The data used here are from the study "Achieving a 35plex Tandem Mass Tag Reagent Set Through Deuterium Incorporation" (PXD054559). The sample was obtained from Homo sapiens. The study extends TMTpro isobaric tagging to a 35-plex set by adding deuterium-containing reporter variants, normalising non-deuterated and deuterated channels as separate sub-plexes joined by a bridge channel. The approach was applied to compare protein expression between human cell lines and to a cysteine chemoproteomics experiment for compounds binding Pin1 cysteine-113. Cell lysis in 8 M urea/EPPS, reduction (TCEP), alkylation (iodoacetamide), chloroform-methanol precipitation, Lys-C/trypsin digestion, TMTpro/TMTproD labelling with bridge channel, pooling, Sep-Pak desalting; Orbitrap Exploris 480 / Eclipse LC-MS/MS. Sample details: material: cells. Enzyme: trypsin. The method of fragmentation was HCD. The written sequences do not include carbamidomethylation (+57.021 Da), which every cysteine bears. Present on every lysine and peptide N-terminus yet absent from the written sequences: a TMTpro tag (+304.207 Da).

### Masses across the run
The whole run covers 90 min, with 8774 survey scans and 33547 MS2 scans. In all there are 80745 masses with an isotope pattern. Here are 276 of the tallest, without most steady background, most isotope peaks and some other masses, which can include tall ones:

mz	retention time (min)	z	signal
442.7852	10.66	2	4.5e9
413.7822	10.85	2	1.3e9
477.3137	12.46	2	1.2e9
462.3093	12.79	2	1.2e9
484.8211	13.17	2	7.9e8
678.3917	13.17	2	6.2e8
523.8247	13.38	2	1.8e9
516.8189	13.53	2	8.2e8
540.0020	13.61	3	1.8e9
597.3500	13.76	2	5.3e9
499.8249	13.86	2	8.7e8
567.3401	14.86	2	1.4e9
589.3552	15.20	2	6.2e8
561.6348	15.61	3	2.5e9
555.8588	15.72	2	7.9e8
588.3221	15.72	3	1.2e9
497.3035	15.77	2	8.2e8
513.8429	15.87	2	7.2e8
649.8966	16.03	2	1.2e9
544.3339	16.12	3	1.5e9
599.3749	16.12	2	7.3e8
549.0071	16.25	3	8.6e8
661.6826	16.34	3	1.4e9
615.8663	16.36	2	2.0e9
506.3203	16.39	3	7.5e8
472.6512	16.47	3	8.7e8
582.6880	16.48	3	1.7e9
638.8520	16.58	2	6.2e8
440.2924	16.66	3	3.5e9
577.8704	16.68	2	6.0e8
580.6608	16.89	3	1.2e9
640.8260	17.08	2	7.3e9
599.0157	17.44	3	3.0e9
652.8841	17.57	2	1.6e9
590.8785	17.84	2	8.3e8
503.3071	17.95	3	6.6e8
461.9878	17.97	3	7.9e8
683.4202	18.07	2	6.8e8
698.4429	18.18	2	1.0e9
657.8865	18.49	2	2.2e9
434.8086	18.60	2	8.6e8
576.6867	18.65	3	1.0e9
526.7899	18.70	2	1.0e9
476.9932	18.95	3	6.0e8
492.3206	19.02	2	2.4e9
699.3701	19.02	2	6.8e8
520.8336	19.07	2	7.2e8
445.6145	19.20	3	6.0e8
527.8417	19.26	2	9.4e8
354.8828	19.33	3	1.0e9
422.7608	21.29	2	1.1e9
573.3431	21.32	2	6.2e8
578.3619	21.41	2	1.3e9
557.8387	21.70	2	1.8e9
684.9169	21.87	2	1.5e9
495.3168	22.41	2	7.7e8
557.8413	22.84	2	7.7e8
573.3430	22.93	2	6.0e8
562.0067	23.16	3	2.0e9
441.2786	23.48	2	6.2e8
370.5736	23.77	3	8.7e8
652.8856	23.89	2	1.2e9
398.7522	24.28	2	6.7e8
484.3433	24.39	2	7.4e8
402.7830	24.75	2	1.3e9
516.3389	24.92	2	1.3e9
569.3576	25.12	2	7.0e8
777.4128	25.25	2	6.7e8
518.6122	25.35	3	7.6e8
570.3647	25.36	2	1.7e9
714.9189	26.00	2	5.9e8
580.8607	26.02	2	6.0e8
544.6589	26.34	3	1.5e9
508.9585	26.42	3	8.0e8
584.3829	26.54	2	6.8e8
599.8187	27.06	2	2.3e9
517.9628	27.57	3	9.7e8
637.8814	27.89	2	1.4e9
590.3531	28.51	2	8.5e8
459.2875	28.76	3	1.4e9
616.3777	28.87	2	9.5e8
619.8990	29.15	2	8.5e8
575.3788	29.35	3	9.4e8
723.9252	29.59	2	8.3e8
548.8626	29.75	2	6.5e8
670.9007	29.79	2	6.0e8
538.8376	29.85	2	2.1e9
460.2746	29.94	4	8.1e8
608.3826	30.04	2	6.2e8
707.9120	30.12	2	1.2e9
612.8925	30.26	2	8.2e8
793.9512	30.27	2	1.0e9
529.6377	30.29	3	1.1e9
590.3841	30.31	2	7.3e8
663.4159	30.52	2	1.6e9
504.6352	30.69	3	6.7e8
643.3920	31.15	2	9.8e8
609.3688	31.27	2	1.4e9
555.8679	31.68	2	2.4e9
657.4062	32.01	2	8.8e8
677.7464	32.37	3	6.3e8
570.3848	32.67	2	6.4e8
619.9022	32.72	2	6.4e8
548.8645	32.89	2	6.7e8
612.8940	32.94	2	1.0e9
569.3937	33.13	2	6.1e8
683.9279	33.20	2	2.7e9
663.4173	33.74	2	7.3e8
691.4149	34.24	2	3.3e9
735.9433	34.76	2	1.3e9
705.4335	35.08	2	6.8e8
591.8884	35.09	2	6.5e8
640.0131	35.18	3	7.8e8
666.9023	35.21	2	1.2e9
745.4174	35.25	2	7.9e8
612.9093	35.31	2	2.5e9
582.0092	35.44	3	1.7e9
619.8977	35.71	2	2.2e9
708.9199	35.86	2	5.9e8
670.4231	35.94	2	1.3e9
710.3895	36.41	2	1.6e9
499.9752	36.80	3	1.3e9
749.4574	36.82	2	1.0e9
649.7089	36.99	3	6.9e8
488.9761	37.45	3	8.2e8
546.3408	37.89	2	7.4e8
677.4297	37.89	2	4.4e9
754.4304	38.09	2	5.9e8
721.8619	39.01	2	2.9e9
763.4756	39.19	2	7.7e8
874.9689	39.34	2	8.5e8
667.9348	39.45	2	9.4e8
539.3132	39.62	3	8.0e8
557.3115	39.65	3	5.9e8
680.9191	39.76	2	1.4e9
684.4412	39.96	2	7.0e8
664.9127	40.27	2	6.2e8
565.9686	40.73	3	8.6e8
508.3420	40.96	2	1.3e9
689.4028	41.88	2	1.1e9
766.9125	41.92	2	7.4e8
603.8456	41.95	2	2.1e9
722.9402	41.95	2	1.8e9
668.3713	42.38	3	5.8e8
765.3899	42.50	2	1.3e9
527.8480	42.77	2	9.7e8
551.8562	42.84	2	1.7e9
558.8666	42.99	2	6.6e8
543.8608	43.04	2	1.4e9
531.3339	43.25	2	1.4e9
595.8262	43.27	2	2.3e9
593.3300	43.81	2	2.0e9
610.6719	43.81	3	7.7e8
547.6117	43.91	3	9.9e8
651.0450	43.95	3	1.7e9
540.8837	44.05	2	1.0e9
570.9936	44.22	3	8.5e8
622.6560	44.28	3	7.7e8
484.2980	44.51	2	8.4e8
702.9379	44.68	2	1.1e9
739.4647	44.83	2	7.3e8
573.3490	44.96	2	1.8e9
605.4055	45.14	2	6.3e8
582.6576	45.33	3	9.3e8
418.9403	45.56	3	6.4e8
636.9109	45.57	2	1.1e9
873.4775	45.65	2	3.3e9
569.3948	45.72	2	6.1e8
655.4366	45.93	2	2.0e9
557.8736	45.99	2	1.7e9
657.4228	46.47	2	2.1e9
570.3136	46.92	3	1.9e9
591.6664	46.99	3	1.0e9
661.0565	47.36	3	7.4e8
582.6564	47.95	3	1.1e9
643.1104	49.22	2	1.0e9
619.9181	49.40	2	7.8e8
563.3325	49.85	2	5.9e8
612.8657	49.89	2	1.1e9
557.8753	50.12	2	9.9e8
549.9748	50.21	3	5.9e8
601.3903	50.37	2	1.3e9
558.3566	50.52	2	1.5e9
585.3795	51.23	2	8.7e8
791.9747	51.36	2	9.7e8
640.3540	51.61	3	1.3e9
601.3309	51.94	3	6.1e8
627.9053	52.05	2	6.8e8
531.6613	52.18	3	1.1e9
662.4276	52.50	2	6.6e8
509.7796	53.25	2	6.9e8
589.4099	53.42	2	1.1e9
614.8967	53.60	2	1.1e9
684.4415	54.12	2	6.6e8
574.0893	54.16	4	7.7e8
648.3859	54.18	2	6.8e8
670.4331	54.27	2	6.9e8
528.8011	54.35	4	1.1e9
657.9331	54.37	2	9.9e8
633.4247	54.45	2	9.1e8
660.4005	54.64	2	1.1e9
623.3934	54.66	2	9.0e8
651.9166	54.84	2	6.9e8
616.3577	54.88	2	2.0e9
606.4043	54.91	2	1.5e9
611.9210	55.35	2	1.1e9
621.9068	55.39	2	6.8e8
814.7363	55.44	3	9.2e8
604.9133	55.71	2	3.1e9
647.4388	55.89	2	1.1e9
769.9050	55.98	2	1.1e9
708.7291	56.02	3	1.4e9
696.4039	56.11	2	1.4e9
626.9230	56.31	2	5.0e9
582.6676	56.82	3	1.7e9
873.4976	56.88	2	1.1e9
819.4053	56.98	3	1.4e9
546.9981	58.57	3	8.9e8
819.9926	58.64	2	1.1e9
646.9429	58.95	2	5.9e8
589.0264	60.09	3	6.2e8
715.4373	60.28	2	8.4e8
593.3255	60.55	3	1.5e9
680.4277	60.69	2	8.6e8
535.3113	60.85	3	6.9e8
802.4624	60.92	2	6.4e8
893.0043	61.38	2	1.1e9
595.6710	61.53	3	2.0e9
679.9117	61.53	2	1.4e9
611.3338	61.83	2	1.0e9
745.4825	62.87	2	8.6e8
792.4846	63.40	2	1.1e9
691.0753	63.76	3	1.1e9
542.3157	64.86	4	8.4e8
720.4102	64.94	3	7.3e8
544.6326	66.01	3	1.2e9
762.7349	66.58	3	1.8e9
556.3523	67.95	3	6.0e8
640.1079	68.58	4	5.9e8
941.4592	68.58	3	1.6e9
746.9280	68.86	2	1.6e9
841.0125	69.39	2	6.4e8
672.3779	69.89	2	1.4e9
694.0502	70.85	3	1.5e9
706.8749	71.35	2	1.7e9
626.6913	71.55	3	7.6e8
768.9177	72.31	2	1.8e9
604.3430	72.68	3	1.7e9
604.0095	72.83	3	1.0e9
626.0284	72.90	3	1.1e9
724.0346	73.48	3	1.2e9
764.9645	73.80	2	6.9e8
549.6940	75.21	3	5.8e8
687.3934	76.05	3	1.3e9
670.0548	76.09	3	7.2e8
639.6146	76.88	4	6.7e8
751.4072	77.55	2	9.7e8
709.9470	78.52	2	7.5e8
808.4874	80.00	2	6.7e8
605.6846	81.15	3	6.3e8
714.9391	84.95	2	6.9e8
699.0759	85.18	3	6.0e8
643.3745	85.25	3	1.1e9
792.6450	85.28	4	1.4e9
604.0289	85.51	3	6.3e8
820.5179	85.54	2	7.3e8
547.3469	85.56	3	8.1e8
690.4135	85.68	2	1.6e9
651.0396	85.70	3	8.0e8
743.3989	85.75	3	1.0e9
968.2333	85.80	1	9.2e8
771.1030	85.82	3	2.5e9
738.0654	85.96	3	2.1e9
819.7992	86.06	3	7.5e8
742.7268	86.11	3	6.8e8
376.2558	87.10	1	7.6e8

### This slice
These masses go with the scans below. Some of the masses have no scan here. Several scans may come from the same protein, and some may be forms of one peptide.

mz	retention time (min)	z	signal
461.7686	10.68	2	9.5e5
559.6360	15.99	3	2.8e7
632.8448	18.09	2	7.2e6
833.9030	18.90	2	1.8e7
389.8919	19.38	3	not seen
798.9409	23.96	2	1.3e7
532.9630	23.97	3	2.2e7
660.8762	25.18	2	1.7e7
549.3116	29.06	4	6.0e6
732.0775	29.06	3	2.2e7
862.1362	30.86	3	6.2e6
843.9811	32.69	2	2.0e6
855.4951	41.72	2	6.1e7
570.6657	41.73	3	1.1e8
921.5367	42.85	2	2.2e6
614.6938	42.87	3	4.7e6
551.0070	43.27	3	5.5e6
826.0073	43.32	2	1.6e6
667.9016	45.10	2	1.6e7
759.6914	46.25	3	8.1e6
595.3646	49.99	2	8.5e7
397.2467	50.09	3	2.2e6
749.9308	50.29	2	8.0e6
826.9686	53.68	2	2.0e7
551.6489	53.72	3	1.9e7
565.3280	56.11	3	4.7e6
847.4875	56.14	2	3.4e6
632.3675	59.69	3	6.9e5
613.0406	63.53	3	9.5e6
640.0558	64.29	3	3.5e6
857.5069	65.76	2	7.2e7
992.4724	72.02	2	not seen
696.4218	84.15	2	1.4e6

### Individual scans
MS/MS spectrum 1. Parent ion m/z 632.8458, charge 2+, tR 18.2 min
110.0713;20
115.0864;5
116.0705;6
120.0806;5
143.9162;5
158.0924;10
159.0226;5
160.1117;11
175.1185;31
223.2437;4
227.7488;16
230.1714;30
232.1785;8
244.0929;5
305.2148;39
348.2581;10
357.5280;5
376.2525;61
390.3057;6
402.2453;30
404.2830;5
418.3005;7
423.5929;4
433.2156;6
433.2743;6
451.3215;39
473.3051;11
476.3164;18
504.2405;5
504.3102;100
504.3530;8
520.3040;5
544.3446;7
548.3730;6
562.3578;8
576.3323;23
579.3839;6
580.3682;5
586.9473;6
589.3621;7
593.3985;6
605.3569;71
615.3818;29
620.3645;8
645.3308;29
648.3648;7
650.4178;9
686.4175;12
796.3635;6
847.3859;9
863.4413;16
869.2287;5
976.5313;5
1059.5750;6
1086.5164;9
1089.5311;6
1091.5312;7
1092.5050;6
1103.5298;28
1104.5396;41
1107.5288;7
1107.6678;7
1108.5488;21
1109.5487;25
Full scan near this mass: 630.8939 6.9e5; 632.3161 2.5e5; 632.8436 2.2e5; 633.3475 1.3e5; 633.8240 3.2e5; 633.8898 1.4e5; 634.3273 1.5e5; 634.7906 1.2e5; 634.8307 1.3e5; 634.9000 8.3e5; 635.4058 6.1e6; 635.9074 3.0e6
Annotated peaks:
- y1, 175.1185
- y3, 402.2453
- y5, 645.3308
- y7, 847.3859
- b1, 418.3005
- b3, 620.3645
- b5, 863.4413
- b6, 976.5313
- y1-NH3, 158.0924
- a1, 390.3057
- intact tag, 305.2148
Proposed peptide: ISDQDLNR, fairly high
Protein: Ribonucleases P/MRP protein subunit POP1 (POP1, Q99575)

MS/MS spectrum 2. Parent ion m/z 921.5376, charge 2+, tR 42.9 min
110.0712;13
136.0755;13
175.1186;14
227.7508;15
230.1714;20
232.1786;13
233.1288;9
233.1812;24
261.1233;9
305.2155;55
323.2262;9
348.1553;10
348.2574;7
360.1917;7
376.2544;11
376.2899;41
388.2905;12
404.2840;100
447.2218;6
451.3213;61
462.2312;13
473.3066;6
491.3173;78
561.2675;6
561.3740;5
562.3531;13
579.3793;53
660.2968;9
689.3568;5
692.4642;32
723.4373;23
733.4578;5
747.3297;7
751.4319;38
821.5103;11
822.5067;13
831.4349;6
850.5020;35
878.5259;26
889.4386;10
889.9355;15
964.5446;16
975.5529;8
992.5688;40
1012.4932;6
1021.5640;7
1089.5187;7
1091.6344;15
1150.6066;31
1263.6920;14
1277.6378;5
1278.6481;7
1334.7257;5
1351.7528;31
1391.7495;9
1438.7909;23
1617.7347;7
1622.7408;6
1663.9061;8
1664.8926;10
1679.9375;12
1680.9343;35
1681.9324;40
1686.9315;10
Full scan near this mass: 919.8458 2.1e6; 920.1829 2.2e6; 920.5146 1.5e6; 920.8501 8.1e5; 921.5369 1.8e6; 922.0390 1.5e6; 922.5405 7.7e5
Annotated peaks:
- y1, 451.3213
- y2, 579.3793
- y3, 692.4642
- y4, 821.5103
- y5, 878.5259
- y6, 992.5688
- y7, 1091.6344
- y9, 1351.7528
- y10, 1438.7909
- b1, 404.2840
- b2, 491.3173
- b4, 751.4319
- b5, 850.5020
- b6, 964.5446
- b7, 1021.5640
- b8, 1150.6066
- b9, 1263.6920
- b10, 1391.7495
- y2-NH3, 562.3531
- y6-NH3, 975.5529
- y9-NH3, 1334.7257
- b2-H2O, 473.3066
- a1, 376.2899
- a4, 723.4373
- a5, 822.5067
- internal PY-CO, 233.1288
- internal PY, 261.1233
- internal SPY, 348.1553
- internal PYV, 360.1917
- internal SPYV, 447.2218
- internal PYVNGE, 660.2968
- immonium Y, 136.0755
- intact tag, 305.2155
Proposed peptide: VSPYVNGEIQK, high
Protein: Interferon-induced 35 kDa protein (IFI35, P80217)

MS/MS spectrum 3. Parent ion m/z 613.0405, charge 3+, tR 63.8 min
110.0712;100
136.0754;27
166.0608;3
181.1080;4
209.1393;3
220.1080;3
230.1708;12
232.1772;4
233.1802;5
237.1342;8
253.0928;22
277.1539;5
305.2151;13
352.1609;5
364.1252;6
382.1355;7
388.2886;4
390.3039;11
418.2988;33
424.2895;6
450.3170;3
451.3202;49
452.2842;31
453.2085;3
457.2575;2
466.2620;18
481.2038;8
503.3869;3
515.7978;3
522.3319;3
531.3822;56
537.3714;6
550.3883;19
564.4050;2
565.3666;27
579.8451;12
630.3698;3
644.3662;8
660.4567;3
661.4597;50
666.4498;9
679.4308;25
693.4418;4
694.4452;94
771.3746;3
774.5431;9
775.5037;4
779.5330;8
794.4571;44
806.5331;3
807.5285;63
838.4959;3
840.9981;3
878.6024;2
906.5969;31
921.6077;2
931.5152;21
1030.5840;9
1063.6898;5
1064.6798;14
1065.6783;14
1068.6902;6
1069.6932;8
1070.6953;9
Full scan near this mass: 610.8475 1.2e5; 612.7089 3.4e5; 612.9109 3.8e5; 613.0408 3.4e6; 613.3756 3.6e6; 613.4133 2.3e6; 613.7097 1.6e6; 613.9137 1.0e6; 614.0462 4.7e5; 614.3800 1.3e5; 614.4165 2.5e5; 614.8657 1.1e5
Annotated peaks:
- y1, 451.3202
- y2, 550.3883
- y3, 679.4308
- y4, 794.4571
- y5, 931.5152
- y5++, 466.2620
- y6, 1030.5840
- y6++, 515.7978
- b1, 418.2988
- b2, 531.3822
- b3, 694.4452
- b4, 807.5285
- b5, 906.5969
- b6++, 522.3319
- b7++, 579.8451
- b8++, 644.3662
- y5-H2O++, 457.2575
- a1, 390.3039
- a2, 503.3869
- a3, 666.4498
- a4, 779.5330
- a5, 878.6024
- internal VH-CO, 209.1393
- internal VH, 237.1342
- internal HD, 253.0928
- internal IY, 277.1539
- internal VHD, 352.1609
- internal HDE-H2O, 364.1252
- internal HDE, 382.1355
- internal VHDE, 481.2038
- immonium H, 110.0712
- immonium Y, 136.0754
- intact tag, 305.2151
Proposed peptide: IIYIVHDEVK, high
Protein: Proteasome subunit alpha type-3 (PSMA3, P25788)

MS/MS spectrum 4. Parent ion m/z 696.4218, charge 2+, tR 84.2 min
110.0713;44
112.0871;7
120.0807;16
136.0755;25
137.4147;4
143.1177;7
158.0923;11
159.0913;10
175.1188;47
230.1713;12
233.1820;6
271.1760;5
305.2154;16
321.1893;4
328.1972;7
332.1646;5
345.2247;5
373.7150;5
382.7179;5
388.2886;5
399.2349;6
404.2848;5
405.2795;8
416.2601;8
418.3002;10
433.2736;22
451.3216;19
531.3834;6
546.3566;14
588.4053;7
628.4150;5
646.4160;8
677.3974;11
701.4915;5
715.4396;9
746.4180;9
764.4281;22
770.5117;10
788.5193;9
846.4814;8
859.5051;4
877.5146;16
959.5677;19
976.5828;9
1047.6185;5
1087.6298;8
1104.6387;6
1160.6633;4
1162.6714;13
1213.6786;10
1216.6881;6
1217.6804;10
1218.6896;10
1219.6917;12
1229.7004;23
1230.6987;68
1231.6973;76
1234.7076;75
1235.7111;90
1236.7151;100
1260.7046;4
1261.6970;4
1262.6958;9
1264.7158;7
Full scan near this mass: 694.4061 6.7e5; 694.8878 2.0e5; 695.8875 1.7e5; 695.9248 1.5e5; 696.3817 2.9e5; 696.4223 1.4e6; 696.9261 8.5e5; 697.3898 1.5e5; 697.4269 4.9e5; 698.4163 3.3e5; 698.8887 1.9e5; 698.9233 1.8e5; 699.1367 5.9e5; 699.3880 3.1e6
Annotated peaks:
- y1, 175.1188
- y3, 345.2247
- y4, 416.2601
- y6, 628.4150
- y7, 715.4396
- y8, 846.4814
- y9, 959.5677
- b1, 433.2736
- b2, 546.3566
- b3, 677.3974
- b4, 764.4281
- b5, 877.5146
- b6, 976.5828
- b7, 1047.6185
- b8, 1104.6387
- y1-NH3, 158.0923
- y2-NH3, 271.1760
- y3-NH3, 328.1972
- y4-NH3, 399.2349
- b4-H2O, 746.4180
- b5-H2O, 859.5051
- a1, 405.2795
- internal LMS, 332.1646
- immonium R-NH3, 112.0871
- intact tag, 305.2154
Proposed peptide: QLMSLVAGLR, high
Protein: Peroxisomal ATPase PEX1 (PEX1, O43933)

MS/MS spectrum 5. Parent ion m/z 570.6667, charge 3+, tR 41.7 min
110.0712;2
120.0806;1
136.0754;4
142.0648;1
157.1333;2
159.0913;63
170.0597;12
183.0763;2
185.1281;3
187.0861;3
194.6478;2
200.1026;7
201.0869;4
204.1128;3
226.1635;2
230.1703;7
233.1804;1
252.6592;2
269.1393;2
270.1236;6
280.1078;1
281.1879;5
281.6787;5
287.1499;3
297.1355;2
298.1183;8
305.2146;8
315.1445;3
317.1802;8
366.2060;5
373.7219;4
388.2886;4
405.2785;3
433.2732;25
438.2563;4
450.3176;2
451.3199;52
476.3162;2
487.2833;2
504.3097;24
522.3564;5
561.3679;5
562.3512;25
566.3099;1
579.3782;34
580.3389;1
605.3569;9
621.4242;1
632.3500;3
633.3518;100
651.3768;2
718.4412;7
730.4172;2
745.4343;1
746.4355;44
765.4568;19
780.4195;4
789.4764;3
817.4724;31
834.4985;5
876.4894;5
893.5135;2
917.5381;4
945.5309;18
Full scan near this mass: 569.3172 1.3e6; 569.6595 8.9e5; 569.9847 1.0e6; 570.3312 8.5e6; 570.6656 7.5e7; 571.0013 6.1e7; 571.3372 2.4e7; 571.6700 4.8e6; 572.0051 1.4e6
Annotated peaks:
- y1, 451.3199
- y1++, 226.1635
- y2, 579.3782
- y3, 765.4568
- y4, 893.5135
- b1, 433.2732
- b2, 504.3097
- b3, 633.3518
- b4, 746.4355
- b5, 817.4724
- b6, 945.5309
- y2-H2O, 561.3679
- y2-NH3, 562.3512
- y2-NH3++, 281.6787
- y4-NH3, 876.4894
- b2-NH3, 487.2833
- a1, 405.2785
- a2, 476.3162
- a3, 605.3569
- a4, 718.4412
- a5, 789.4764
- a6, 917.5381
- internal LA-CO, 157.1333
- internal AE-H2O, 183.0763
- internal LA, 185.1281
- internal AQ, 200.1026
- internal AE, 201.0869
- internal QW-CO, 287.1499
- internal QW, 315.1445
- immonium W, 159.0913
- intact tag, 305.2146
Proposed peptide: QAELAQWQK, high
Protein: Cytochrome c oxidase assembly factor 3 homolog, mitochondrial (COA3, Q9Y2R0)

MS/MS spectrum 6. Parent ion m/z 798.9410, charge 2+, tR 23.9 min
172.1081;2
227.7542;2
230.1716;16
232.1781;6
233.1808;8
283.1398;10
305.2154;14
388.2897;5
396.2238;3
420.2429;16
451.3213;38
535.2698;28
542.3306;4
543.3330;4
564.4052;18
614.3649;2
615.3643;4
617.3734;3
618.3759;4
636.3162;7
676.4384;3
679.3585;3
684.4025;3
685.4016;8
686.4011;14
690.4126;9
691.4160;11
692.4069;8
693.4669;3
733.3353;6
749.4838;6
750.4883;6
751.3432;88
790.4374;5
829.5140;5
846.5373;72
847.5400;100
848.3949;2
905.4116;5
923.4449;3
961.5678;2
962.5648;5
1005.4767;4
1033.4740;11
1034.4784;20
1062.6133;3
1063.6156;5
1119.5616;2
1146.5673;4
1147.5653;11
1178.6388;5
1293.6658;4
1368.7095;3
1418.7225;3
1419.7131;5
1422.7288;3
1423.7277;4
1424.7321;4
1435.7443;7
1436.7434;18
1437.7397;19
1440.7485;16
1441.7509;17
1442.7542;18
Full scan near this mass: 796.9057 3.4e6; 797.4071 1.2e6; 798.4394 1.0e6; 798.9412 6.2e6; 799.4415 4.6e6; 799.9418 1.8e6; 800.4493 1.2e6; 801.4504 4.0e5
Annotated peaks:
- y1, 451.3213
- y2, 564.4052
- y4, 749.4838
- y5, 846.5373
- y6, 961.5678
- y7, 1062.6133
- b1, 420.2429
- b2, 535.2698
- b3, 636.3162
- b4, 751.3432
- b5, 848.3949
- b6, 905.4116
- b7, 1033.4740
- b8, 1146.5673
- y5-NH3, 829.5140
- b4-H2O, 733.3353
- a7, 1005.4767
- internal PGQ, 283.1398
- internal PGQL, 396.2238
- intact tag, 305.2154
Proposed peptide: DDTDPGQLK, high
Protein: Origin recognition complex subunit 5 (ORC5, O43913)

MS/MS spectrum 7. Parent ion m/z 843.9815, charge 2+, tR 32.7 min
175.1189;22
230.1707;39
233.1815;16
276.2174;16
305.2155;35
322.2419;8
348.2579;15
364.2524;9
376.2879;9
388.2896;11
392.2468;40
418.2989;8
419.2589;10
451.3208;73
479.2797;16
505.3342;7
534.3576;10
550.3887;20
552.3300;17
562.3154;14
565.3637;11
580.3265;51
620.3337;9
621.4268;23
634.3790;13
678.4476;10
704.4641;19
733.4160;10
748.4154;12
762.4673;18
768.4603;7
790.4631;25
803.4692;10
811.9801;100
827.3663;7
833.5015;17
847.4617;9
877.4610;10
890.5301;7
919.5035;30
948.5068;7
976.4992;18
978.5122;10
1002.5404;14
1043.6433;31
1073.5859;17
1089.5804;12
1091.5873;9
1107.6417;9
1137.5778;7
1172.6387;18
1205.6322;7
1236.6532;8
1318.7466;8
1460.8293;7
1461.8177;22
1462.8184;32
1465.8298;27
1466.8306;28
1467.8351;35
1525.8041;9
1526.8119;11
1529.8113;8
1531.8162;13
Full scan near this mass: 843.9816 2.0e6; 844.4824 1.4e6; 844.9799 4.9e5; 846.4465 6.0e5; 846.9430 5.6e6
Annotated peaks:
- y1, 451.3208
- y2, 550.3887
- y3, 621.4268
- y4, 768.4603
- y7, 1107.6417
- b1, 392.2468
- b2, 479.2797
- b3, 580.3265
- b5, 790.4631
- b6, 919.5035
- b8, 1137.5778
- b9, 1236.6532
- y4-CH4SO, 704.4641
- y5-CH4SO, 833.5015
- y7-CH4SO, 1043.6433
- b3-H2O, 562.3154
- b7-CH4SO, 1002.5404
- b8-CH4SO, 1073.5859
- a1, 364.2524
- a3, 552.3300
- a5, 762.4673
- precursor-CH4SO++, 811.9801
- intact tag, 305.2155
Proposed peptide: SSTPIEM[Oxidation]AVK, high
Protein: CTP synthase 2 (CTPS2, Q9NRF8)

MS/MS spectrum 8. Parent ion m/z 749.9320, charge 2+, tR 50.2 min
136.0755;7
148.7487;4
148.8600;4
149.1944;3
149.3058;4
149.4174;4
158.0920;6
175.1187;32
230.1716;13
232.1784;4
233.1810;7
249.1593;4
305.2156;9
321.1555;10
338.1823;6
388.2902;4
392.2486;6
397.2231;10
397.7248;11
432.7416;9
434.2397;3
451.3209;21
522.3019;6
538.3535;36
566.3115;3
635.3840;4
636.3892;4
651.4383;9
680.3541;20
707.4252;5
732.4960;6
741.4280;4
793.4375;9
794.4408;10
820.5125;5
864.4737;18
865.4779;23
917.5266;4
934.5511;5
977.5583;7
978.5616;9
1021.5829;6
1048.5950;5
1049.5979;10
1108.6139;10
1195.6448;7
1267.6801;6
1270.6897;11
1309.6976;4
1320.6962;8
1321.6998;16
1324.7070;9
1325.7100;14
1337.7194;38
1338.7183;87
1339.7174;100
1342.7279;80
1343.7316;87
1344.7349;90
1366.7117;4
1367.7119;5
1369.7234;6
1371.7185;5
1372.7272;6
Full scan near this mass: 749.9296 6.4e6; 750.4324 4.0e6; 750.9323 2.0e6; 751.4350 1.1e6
Annotated peaks:
- y1, 175.1187
- y2, 338.1823
- y4, 522.3019
- y5, 635.3840
- b1, 392.2486
- b3, 566.3115
- b4, 680.3541
- b5, 793.4375
- b6, 864.4737
- b7, 977.5583
- b8, 1048.5950
- y1-NH3, 158.0920
- y2-NH3, 321.1555
- y3-NH3, 434.2397
- immonium Y, 136.0755
- intact tag, 305.2156
Proposed peptide: SSSNLALALYR, fairly high
Protein: Carboxypeptidase D (CPD, O75976)

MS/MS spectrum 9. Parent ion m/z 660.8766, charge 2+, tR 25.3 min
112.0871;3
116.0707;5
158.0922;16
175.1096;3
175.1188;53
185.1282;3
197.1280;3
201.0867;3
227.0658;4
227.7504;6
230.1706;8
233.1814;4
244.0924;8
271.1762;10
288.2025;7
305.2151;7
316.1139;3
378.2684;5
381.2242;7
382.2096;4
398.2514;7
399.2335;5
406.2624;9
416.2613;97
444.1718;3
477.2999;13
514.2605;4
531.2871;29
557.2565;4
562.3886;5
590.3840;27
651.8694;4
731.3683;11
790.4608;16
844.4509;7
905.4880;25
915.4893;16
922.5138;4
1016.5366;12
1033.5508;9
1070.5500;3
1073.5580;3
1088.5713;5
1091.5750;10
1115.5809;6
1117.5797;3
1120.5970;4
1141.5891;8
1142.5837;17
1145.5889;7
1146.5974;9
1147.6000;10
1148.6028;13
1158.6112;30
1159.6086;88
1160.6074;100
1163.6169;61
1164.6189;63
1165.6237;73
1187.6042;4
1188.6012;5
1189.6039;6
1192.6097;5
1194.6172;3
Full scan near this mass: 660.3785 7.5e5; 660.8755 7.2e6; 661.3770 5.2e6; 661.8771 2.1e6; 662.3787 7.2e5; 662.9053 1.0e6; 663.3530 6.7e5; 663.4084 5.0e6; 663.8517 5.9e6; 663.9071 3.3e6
Annotated peaks:
- y1, 175.1188
- y2, 288.2025
- y3, 416.2613
- y4, 531.2871
- y6, 731.3683
- y7, 844.4509
- y8, 915.4893
- b1, 406.2624
- b2, 477.2999
- b3, 590.3840
- b5, 790.4608
- b6, 905.4880
- b7, 1033.5508
- y1-NH3, 158.0922
- y2-NH3, 271.1762
- y3-H2O, 398.2514
- y3-NH3, 399.2335
- y4-NH3, 514.2605
- a1, 378.2684
- a3, 562.3886
- precursor-H2O++, 651.8694
- internal AED, 316.1139
- internal AEDQ, 444.1718
- immonium R-NH3, 112.0871
- intact tag, 305.2151
Proposed peptide: TALAEDQLR, high
Protein: GRIP and coiled-coil domain-containing protein 1 (GCC1, Q96CN9)

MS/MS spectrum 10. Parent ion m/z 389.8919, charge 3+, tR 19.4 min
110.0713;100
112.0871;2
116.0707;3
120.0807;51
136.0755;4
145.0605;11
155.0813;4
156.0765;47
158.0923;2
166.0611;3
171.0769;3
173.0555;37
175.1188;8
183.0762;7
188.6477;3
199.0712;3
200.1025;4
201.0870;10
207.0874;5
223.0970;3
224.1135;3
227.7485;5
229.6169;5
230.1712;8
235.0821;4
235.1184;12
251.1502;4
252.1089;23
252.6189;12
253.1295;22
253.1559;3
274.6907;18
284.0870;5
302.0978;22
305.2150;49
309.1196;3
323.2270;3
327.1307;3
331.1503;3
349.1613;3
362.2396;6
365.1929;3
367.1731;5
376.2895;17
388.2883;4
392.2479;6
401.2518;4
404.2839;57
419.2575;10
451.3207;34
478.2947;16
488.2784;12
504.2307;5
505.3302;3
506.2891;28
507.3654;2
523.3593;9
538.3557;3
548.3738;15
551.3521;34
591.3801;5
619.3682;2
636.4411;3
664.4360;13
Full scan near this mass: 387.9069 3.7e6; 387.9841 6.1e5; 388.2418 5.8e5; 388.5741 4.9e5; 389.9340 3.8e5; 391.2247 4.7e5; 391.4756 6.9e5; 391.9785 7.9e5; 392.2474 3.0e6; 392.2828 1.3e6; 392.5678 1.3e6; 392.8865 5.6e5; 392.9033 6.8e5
Annotated peaks:
- y1, 156.0765
- y2, 253.1295
- y3, 367.1731
- y4, 504.2307
- y4++, 252.6189
- b1, 404.2839
- b2, 551.3521
- b3, 664.4360
- b4++, 401.2518
- y2-H2O, 235.1184
- y3-H2O, 349.1613
- b4-H2O++, 392.2479
- a1, 376.2895
- a2, 523.3593
- a3, 636.4411
- internal HN-CO, 224.1135
- internal IH, 251.1502
- internal HN, 252.1089
- internal IHN, 365.1929
- immonium H, 110.0713
- immonium F, 120.0807
- intact tag, 305.2150
Proposed peptide: VFIHNPH, high
Protein: BBSome complex member BBS2 (BBS2, Q9BXC9)

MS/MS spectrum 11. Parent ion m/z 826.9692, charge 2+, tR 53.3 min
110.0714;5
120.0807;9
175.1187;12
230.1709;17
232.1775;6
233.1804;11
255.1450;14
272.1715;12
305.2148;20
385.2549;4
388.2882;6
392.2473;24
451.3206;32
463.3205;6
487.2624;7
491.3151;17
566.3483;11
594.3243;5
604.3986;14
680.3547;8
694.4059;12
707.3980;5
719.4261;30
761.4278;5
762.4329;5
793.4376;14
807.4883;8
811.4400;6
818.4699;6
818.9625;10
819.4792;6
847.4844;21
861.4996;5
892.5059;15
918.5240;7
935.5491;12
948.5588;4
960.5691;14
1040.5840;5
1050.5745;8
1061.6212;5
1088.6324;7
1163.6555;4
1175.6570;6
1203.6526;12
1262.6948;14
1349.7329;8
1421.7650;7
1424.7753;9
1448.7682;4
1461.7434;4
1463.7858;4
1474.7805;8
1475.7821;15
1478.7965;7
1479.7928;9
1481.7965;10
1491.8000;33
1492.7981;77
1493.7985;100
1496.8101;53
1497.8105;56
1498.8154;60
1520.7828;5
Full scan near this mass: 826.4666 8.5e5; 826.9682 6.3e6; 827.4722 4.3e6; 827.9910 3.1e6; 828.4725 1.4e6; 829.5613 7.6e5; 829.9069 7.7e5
Annotated peaks:
- y1, 175.1187
- y2, 272.1715
- y3, 385.2549
- y6, 761.4278
- b1, 392.2473
- b4, 680.3547
- b5, 793.4376
- b6, 892.5059
- y2-NH3, 255.1450
- immonium F, 120.0807
- intact tag, 305.2148
Proposed peptide: SSNSLVFQTLPR, fairly high
Protein: Ribonucleases P/MRP protein subunit POP1 (POP1, Q99575)

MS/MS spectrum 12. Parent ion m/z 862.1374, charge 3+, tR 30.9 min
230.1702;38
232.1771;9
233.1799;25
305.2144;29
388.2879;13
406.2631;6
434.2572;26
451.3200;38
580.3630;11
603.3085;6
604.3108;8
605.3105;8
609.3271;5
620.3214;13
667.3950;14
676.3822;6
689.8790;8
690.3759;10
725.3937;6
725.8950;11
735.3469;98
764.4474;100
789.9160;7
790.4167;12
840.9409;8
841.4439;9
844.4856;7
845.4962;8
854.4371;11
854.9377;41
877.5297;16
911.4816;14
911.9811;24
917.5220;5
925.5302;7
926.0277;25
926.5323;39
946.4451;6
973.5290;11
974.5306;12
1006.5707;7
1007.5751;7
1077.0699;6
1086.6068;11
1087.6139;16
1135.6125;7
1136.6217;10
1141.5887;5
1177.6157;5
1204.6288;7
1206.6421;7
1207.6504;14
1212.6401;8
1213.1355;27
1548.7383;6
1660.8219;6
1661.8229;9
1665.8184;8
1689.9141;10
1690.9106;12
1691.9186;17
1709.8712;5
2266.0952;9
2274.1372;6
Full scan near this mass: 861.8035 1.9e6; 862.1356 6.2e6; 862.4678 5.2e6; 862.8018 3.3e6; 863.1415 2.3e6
Annotated peaks:
- y1, 451.3200
- y2, 580.3630
- y3, 667.3950
- y4, 764.4474
- y5, 877.5297
- y6, 1006.5707
- y7, 1135.6125
- y11++, 925.5302
- b1, 434.2572
- b3, 620.3214
- b4, 735.3469
- b6, 946.4451
- b7++, 689.8790
- b8++, 725.3937
- b9++, 789.9160
- b10++, 854.4371
- y12-NH3++, 974.5306
- a1, 406.2631
- internal PNKAE, 844.4856
- internal PNKAEE, 973.5290
- intact tag, 305.2144
- b7++ 13C, 690.3759
- b9++ 13C, 790.4167
- internal PNKAE 13C, 845.4962
- y6 13C, 1007.5751
- y7 13C, 1136.6217
Proposed peptide: EGEDPNKAEELPSEK, high
Protein: Cytoplasmic 60S subunit biogenesis factor ZNF622 (ZNF622, Q969S3)

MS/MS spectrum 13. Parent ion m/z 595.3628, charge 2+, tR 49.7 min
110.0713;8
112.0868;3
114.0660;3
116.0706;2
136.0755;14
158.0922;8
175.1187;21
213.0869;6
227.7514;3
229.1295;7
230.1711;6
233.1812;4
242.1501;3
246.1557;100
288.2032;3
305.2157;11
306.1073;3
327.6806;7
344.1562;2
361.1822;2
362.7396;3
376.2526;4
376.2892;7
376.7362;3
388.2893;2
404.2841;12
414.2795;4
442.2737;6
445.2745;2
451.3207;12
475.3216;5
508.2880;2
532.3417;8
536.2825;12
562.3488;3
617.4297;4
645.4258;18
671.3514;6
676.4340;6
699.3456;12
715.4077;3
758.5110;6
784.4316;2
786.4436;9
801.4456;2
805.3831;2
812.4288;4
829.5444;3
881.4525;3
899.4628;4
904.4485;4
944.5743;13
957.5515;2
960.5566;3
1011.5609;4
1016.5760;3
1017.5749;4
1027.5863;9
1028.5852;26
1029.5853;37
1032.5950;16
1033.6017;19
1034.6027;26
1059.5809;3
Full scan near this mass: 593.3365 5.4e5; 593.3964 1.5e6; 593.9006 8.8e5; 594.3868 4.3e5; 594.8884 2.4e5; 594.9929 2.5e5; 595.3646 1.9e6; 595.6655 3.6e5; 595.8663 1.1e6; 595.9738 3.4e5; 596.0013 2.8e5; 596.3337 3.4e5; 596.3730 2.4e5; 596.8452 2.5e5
Annotated peaks:
- y1, 175.1187
- y2, 246.1557
- y3, 361.1822
- y7, 715.4077
- y8, 786.4436
- b1, 404.2841
- b2, 475.3216
- b3, 532.3417
- b4, 645.4258
- b5, 758.5110
- b6, 829.5444
- b7, 944.5743
- y1-NH3, 158.0922
- y2-NH3, 229.1295
- y3-NH3, 344.1562
- a1, 376.2892
- a4, 617.4297
- internal AGL, 242.1501
- immonium R-NH3, 112.0868
- intact tag, 305.2157
Proposed peptide: VAGLLADAR, high
Protein: Proteasome subunit alpha type-3 (PSMA3, P25788)

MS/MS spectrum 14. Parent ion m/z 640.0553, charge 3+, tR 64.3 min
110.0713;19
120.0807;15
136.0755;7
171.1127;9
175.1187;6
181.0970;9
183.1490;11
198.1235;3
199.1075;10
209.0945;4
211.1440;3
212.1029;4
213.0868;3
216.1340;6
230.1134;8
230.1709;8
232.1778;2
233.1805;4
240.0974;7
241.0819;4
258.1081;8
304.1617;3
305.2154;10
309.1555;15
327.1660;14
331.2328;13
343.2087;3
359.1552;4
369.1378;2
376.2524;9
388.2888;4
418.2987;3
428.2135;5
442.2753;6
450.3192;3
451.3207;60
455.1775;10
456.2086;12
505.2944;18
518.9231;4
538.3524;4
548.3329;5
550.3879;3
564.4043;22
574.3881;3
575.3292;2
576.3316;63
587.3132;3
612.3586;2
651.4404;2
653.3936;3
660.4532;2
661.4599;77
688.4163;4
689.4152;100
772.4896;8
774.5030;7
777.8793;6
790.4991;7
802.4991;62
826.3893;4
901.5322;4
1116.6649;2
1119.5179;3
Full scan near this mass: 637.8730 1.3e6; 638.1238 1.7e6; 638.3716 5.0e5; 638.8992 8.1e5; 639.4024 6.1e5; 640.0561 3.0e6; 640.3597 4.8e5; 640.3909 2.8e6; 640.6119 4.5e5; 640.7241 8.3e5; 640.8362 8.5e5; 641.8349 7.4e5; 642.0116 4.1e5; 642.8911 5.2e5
Annotated peaks:
- y1, 451.3207
- y2, 564.4043
- y3, 661.4599
- y3++, 331.2328
- y4, 790.4991
- y7, 1116.6649
- b1, 376.2524
- b2, 505.2944
- b3, 576.3316
- b4, 689.4152
- b5, 802.4991
- y4-H2O, 772.4896
- y5-NH3, 901.5322
- a3, 548.3329
- a5, 774.5030
- internal PT-CO, 171.1127
- internal PT-H2O, 181.0970
- internal LP-CO, 183.1490
- internal PT, 199.1075
- internal LP, 211.1440
- internal TQ-H2O, 212.1029
- internal TQ, 230.1134
- internal QE-H2O, 240.0974
- internal QE, 258.1081
- internal PTQ-H2O, 309.1555
- internal PTQ, 327.1660
- internal TQE, 359.1552
- internal PTQE, 456.2086
- intact tag, 305.2154
Proposed peptide: AEALLPTQEPLK, high
Protein: Histone-lysine N-methyltransferase ASH1L (ASH1L, Q9NR48)

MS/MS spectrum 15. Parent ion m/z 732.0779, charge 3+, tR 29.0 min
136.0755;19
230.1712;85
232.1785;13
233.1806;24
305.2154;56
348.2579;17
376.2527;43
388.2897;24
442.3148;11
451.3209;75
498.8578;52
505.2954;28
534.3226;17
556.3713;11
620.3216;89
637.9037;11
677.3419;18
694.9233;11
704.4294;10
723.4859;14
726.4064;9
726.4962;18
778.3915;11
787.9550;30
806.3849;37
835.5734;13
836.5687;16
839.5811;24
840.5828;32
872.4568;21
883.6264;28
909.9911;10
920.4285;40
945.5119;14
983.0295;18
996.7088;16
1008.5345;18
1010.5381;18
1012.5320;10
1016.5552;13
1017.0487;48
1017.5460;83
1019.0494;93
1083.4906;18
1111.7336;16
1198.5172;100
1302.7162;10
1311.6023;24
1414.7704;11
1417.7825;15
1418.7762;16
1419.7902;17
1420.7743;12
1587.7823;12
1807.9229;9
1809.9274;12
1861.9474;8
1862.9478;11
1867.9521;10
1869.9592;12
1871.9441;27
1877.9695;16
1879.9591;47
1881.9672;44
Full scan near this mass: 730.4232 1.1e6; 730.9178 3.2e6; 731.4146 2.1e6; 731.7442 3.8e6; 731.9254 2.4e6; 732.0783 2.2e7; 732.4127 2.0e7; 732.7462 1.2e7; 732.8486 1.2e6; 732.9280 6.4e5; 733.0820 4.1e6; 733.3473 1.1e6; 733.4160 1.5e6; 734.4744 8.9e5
Annotated peaks:
- y1, 451.3209
- y2, 883.6264
- y2++, 442.3148
- y3, 996.7088
- y3++, 498.8578
- y4, 1111.7336
- y4++, 556.3713
- y5++, 637.9037
- y6++, 694.9233
- y8++, 787.9550
- y10++, 909.9911
- b1, 376.2527
- b2, 505.2954
- b3, 620.3216
- b4, 677.3419
- b5, 806.3849
- b6, 920.4285
- b7, 1083.4906
- b8, 1198.5172
- b9, 1311.6023
- b10++, 872.4568
- a1, 348.2579
- a5, 778.3915
- precursor-NH3+++, 726.4064
- immonium Y, 136.0755
- intact tag, 305.2154
Proposed peptide: AEDGENYDIKK, high
Protein: Tubulin-specific chaperone A (TBCA, O75347)

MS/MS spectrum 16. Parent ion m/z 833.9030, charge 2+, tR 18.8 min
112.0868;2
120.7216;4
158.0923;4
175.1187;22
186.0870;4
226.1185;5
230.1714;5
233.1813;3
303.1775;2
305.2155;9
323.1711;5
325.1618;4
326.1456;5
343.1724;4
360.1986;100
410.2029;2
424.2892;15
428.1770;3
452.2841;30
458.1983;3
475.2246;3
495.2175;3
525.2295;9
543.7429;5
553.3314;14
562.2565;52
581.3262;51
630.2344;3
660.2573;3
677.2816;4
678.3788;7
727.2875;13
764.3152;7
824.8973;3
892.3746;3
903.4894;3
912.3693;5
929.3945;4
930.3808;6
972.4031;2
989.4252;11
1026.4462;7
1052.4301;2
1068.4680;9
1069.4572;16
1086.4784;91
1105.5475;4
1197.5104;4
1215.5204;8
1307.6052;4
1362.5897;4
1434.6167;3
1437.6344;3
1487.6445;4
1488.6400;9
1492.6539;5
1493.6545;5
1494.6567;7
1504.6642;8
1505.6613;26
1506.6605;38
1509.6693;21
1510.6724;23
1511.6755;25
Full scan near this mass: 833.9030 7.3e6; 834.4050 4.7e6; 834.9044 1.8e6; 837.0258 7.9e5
Annotated peaks:
- y1, 175.1187
- y2, 303.1775
- y3, 360.1986
- y4, 475.2246
- y5, 562.2565
- y6, 677.2816
- y7, 764.3152
- y8, 892.3746
- y9, 989.4252
- y9++, 495.2175
- y10, 1086.4784
- y10++, 543.7429
- y11, 1215.5204
- b1, 452.2841
- b2, 581.3262
- b3, 678.3788
- b5, 903.4894
- b7, 1105.5475
- b9, 1307.6052
- y1-NH3, 158.0923
- y3-NH3, 343.1724
- y4-NH3, 458.1983
- y6-NH3, 660.2573
- y9-NH3, 972.4031
- y10-H2O, 1068.4680
- y10-NH3, 1069.4572
- y11-H2O, 1197.5104
- a1, 424.2892
- a2, 553.3314
- precursor-H2O++, 824.8973
- internal GQ, 186.0870
- internal PQ, 226.1185
- internal PPQ, 323.1711
- internal PPQS, 410.2029
- internal PQSD, 428.1770
- internal PPQSD, 525.2295
- internal PQSDSD, 630.2344
- immonium R-NH3, 112.0868
- intact tag, 305.2155
Proposed peptide: FEPPQSDSDGQR, high
Protein: U2 snRNP-associated SURP motif-containing protein (U2SURP, O15042)

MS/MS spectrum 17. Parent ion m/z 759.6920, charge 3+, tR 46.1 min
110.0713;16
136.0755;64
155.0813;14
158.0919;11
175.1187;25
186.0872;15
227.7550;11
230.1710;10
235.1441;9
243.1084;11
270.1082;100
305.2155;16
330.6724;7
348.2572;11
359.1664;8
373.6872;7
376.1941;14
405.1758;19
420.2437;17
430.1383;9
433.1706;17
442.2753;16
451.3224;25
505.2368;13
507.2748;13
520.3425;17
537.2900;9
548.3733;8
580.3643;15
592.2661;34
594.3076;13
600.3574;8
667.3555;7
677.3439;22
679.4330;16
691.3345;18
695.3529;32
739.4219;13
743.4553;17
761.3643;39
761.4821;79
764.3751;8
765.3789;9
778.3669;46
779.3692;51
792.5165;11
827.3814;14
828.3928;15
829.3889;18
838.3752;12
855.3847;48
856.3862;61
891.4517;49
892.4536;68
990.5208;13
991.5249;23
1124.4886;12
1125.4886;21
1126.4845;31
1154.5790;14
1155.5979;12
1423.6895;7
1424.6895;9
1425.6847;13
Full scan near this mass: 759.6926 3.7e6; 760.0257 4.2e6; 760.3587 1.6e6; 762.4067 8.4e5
Annotated peaks:
- y1, 175.1187
- y3, 376.1941
- y4, 505.2368
- y5, 592.2661
- y6, 691.3345
- y7, 778.3669
- y8, 891.4517
- y9, 990.5208
- b1, 420.2437
- b2, 507.2748
- b3, 594.3076
- b4, 695.3529
- b5, 855.3847
- b8, 1124.4886
- y1-NH3, 158.0919
- y3-NH3, 359.1664
- b4-H2O, 677.3439
- a4, 667.3555
- internal PGD, 270.1082
- internal CPGD, 430.1383
- internal PGDY, 433.1706
- immonium Y, 136.0755
- intact tag, 305.2155
Proposed peptide: DSSTCPGDYVLSVSENSR, high
Protein: Crk-like protein (CRKL, P46109)

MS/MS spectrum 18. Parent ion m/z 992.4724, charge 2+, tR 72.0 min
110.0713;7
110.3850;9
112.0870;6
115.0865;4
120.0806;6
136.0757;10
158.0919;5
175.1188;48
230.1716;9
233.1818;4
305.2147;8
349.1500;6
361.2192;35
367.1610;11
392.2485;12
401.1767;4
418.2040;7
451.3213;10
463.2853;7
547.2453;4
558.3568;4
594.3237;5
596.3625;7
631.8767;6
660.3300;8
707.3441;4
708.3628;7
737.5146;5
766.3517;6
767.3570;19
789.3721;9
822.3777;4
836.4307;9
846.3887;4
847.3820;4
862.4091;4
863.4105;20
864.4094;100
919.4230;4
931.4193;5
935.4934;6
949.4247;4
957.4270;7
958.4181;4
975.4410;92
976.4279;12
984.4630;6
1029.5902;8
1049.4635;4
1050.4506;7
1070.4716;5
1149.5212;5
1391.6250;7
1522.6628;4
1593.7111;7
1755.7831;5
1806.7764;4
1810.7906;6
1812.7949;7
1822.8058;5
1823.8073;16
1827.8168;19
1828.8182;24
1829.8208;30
Annotated peaks:
- y1, 175.1188
- y3, 418.2040
- y4, 547.2453
- y5, 660.3300
- y6, 789.3721
- y8, 1049.4635
- b1, 392.2485
- b2, 463.2853
- b3, 594.3237
- b4, 708.3628
- b5, 836.4307
- b6, 935.4934
- y1-NH3, 158.0919
- y3-NH3, 401.1767
- immonium R-NH3, 112.0870
- intact tag, 305.2147
Proposed peptide: SAMNQVMEELENER, high
Protein: F-BAR and double SH3 domains protein 2 (FCHSD2, O94868)

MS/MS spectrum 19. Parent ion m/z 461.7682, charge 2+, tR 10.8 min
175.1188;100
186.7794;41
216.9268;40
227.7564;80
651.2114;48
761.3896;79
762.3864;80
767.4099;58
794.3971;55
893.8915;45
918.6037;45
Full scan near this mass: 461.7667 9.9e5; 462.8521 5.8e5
Annotated peaks: nothing assigned
Proposed peptide: not identified

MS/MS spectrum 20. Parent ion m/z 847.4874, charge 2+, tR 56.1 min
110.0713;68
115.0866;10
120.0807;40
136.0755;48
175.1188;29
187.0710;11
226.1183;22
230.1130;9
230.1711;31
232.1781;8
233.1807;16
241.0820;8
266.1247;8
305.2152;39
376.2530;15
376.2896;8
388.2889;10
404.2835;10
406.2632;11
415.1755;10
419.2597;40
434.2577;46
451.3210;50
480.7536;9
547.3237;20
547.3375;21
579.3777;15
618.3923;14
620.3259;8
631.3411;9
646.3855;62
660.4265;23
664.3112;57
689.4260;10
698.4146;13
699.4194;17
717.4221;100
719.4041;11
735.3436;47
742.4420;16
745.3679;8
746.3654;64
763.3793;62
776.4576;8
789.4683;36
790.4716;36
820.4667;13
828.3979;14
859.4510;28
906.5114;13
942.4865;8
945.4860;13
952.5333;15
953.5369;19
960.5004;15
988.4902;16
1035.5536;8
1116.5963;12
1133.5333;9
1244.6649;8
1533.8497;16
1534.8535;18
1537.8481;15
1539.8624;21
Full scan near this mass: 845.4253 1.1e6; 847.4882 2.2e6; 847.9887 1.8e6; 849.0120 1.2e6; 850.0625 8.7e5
Annotated peaks:
- y1, 451.3210
- y2, 579.3777
- y3, 742.4420
- b1, 434.2577
- b2, 547.3375
- b3, 660.4265
- b4, 789.4683
- b5, 952.5333
- a1, 406.2632
- immonium Y, 136.0755
- intact tag, 305.2152
- b4 13C, 790.4716
Proposed peptide: ELLEYYQK, high
Protein: Coiled-coil domain-containing protein 77 (CCDC77, Q9BR77)

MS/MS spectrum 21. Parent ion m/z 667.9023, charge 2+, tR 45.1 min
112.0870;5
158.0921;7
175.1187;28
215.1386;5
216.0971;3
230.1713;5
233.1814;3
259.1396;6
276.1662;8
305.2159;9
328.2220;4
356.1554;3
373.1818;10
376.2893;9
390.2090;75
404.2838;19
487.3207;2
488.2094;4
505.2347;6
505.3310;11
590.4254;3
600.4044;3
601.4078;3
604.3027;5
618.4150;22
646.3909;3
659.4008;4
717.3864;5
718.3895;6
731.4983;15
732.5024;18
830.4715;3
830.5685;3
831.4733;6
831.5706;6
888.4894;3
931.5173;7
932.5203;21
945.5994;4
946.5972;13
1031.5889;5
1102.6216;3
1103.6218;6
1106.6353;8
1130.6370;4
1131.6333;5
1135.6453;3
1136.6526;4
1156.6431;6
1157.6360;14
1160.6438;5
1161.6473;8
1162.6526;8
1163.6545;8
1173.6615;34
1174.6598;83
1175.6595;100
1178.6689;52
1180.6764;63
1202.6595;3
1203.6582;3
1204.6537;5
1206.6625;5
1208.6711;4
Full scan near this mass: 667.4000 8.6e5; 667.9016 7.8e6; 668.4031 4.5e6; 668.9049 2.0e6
Annotated peaks:
- y1, 175.1187
- y2, 276.1662
- y3, 390.2090
- y4, 505.2347
- y5, 604.3027
- y6, 717.3864
- y7, 830.4715
- y8, 931.5173
- b1, 404.2838
- b2, 505.3310
- b3, 618.4150
- b4, 731.4983
- b5, 830.5685
- b6, 945.5994
- y1-NH3, 158.0921
- y2-NH3, 259.1396
- y3-NH3, 373.1818
- y4-NH3, 488.2094
- b2-H2O, 487.3207
- b3-H2O, 600.4044
- a1, 376.2893
- a3, 590.4254
- internal TLI, 328.2220
- immonium R-NH3, 112.0870
- intact tag, 305.2159
Proposed peptide: VTLIVDNTR, high
Protein: BTB/POZ domain-containing protein 10 (BTBD10, Q9BSF8)

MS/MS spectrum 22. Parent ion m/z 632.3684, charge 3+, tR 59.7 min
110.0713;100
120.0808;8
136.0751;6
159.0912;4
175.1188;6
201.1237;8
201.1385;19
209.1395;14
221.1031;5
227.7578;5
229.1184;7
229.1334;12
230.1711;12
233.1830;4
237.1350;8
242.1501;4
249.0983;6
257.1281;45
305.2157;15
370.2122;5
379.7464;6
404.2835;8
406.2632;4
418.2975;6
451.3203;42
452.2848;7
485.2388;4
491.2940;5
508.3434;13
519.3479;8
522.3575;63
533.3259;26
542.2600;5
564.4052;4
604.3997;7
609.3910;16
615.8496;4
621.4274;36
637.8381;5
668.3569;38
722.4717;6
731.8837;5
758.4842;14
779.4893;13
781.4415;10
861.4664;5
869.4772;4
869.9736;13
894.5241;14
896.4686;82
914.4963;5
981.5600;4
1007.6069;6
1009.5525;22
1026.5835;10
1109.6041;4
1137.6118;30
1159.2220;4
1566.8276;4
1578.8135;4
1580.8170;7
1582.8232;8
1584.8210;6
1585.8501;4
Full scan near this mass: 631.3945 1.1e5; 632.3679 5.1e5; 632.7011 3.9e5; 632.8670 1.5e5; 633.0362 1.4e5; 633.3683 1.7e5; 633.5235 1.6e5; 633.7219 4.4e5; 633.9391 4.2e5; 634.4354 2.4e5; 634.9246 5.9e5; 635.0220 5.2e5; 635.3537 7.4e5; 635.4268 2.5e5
Annotated peaks:
- y1, 451.3203
- y2, 522.3575
- y3, 621.4274
- y4, 758.4842
- y4++, 379.7464
- b1, 452.2848
- b3, 668.3569
- b4, 781.4415
- b5, 896.4686
- b6, 1009.5525
- b7, 1137.6118
- b8++, 637.8381
- y3-NH3, 604.3997
- a6, 981.5600
- internal DL-CO, 201.1237
- internal HV-CO, 209.1395
- internal DL, 229.1184
- internal HV, 237.1350
- internal LQ, 242.1501
- immonium H, 110.0713
- immonium F, 120.0808
- intact tag, 305.2157
Proposed peptide: FTDLDLQHVAK, high
Protein: Peroxisomal ATPase PEX1 (PEX1, O43933)

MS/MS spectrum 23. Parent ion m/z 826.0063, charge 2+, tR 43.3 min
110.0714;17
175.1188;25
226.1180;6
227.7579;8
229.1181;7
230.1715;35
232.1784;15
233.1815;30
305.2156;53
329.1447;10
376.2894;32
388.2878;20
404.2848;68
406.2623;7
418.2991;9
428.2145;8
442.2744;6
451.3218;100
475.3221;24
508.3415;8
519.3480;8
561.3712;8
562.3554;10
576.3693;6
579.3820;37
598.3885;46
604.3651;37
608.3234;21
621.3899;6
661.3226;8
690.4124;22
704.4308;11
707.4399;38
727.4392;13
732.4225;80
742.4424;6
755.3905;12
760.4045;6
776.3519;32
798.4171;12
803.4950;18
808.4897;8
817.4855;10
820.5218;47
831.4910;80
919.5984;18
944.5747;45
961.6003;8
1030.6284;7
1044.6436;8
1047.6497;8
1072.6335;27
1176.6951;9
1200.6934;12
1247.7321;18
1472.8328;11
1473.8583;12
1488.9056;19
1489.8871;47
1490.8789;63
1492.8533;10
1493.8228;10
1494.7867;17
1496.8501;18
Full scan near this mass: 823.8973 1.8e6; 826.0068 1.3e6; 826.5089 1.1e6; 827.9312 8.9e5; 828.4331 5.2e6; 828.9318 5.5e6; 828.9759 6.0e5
Annotated peaks:
- y1, 451.3218
- y2, 579.3820
- y3, 707.4399
- y4, 820.5218
- y5, 919.5984
- y6, 1047.6497
- y7, 1176.6951
- y8, 1247.7321
- b1, 404.2848
- b2, 475.3221
- b3, 604.3651
- b4, 732.4225
- b5, 831.4910
- b6, 944.5747
- b7, 1072.6335
- b8, 1200.6934
- y2-H2O, 561.3712
- y2-NH3, 562.3554
- y3-NH3, 690.4124
- y4-NH3, 803.4950
- y6-NH3, 1030.6284
- a1, 376.2894
- a3, 576.3693
- a4, 704.4308
- a7, 1044.6436
- internal AEQ, 329.1447
- internal AEQV, 428.2145
- intact tag, 305.2156
Proposed peptide: VAEQVLQQK, high
Protein: Interferon-induced 35 kDa protein (IFI35, P80217)

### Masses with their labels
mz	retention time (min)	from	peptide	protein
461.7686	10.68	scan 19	unassigned	-
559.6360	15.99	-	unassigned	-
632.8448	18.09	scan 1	ISDQDLNR	POP1
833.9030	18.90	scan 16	FEPPQSDSDGQR	U2SURP
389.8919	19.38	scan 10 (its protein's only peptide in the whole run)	VFIHNPH	BBS2 (rests on one peptide)
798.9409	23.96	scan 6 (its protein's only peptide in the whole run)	DDTDPGQLK	ORC5 (rests on one peptide)
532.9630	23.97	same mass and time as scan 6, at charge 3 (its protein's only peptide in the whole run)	DDTDPGQLK	ORC5 (rests on one peptide)
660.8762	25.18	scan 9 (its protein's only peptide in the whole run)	TALAEDQLR	GCC1 (rests on one peptide)
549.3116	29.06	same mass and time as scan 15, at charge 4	AEDGENYDIKK	TBCA
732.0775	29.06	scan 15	AEDGENYDIKK	TBCA
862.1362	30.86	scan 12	EGEDPNKAEELPSEK	ZNF622
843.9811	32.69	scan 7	SSTPIEM[Oxidation]AVK	CTPS2
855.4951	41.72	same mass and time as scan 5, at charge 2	QAELAQWQK	COA3
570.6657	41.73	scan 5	QAELAQWQK	COA3
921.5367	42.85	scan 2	VSPYVNGEIQK	IFI35
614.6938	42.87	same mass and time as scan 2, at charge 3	VSPYVNGEIQK	IFI35
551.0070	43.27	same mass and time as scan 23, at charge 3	VAEQVLQQK	IFI35
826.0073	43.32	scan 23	VAEQVLQQK	IFI35
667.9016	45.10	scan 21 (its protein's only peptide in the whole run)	VTLIVDNTR	BTBD10 (rests on one peptide)
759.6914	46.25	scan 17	DSSTCPGDYVLSVSENSR	CRKL
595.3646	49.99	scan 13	VAGLLADAR	PSMA3
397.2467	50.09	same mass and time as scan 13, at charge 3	VAGLLADAR	PSMA3
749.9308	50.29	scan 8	SSSNLALALYR	CPD
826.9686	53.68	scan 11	SSNSLVFQTLPR	POP1
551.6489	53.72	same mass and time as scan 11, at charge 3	SSNSLVFQTLPR	POP1
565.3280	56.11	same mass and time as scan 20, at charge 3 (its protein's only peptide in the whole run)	ELLEYYQK	CCDC77 (rests on one peptide)
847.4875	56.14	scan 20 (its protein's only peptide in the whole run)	ELLEYYQK	CCDC77 (rests on one peptide)
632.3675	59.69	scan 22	FTDLDLQHVAK	PEX1
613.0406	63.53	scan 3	IIYIVHDEVK	PSMA3
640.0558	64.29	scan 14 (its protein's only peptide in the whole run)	AEALLPTQEPLK	ASH1L (rests on one peptide)
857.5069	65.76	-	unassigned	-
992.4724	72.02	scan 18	SAMNQVMEELENER	FCHSD2
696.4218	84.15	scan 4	QLMSLVAGLR	PEX1

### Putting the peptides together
- Scans 1 and 11: 2 peptides of Ribonucleases P/MRP protein subunit POP1 (POP1, Q99575). These scans cover residues 126-137 and 567-574 of its 1024 residues.
- Scans 2 and 23: 2 peptides of Interferon-induced 35 kDa protein (IFI35, P80217). These scans cover residues 90-98 and 211-221 of its 286 residues.
- Scans 3 and 13: 2 peptides of Proteasome subunit alpha type-3 (PSMA3, P25788). These scans cover residues 78-86 and 197-206 of its 255 residues.
- Scans 4 and 22: 2 peptides of Peroxisomal ATPase PEX1 (PEX1, O43933). These scans cover residues 582-591 and 764-774 of its 1283 residues.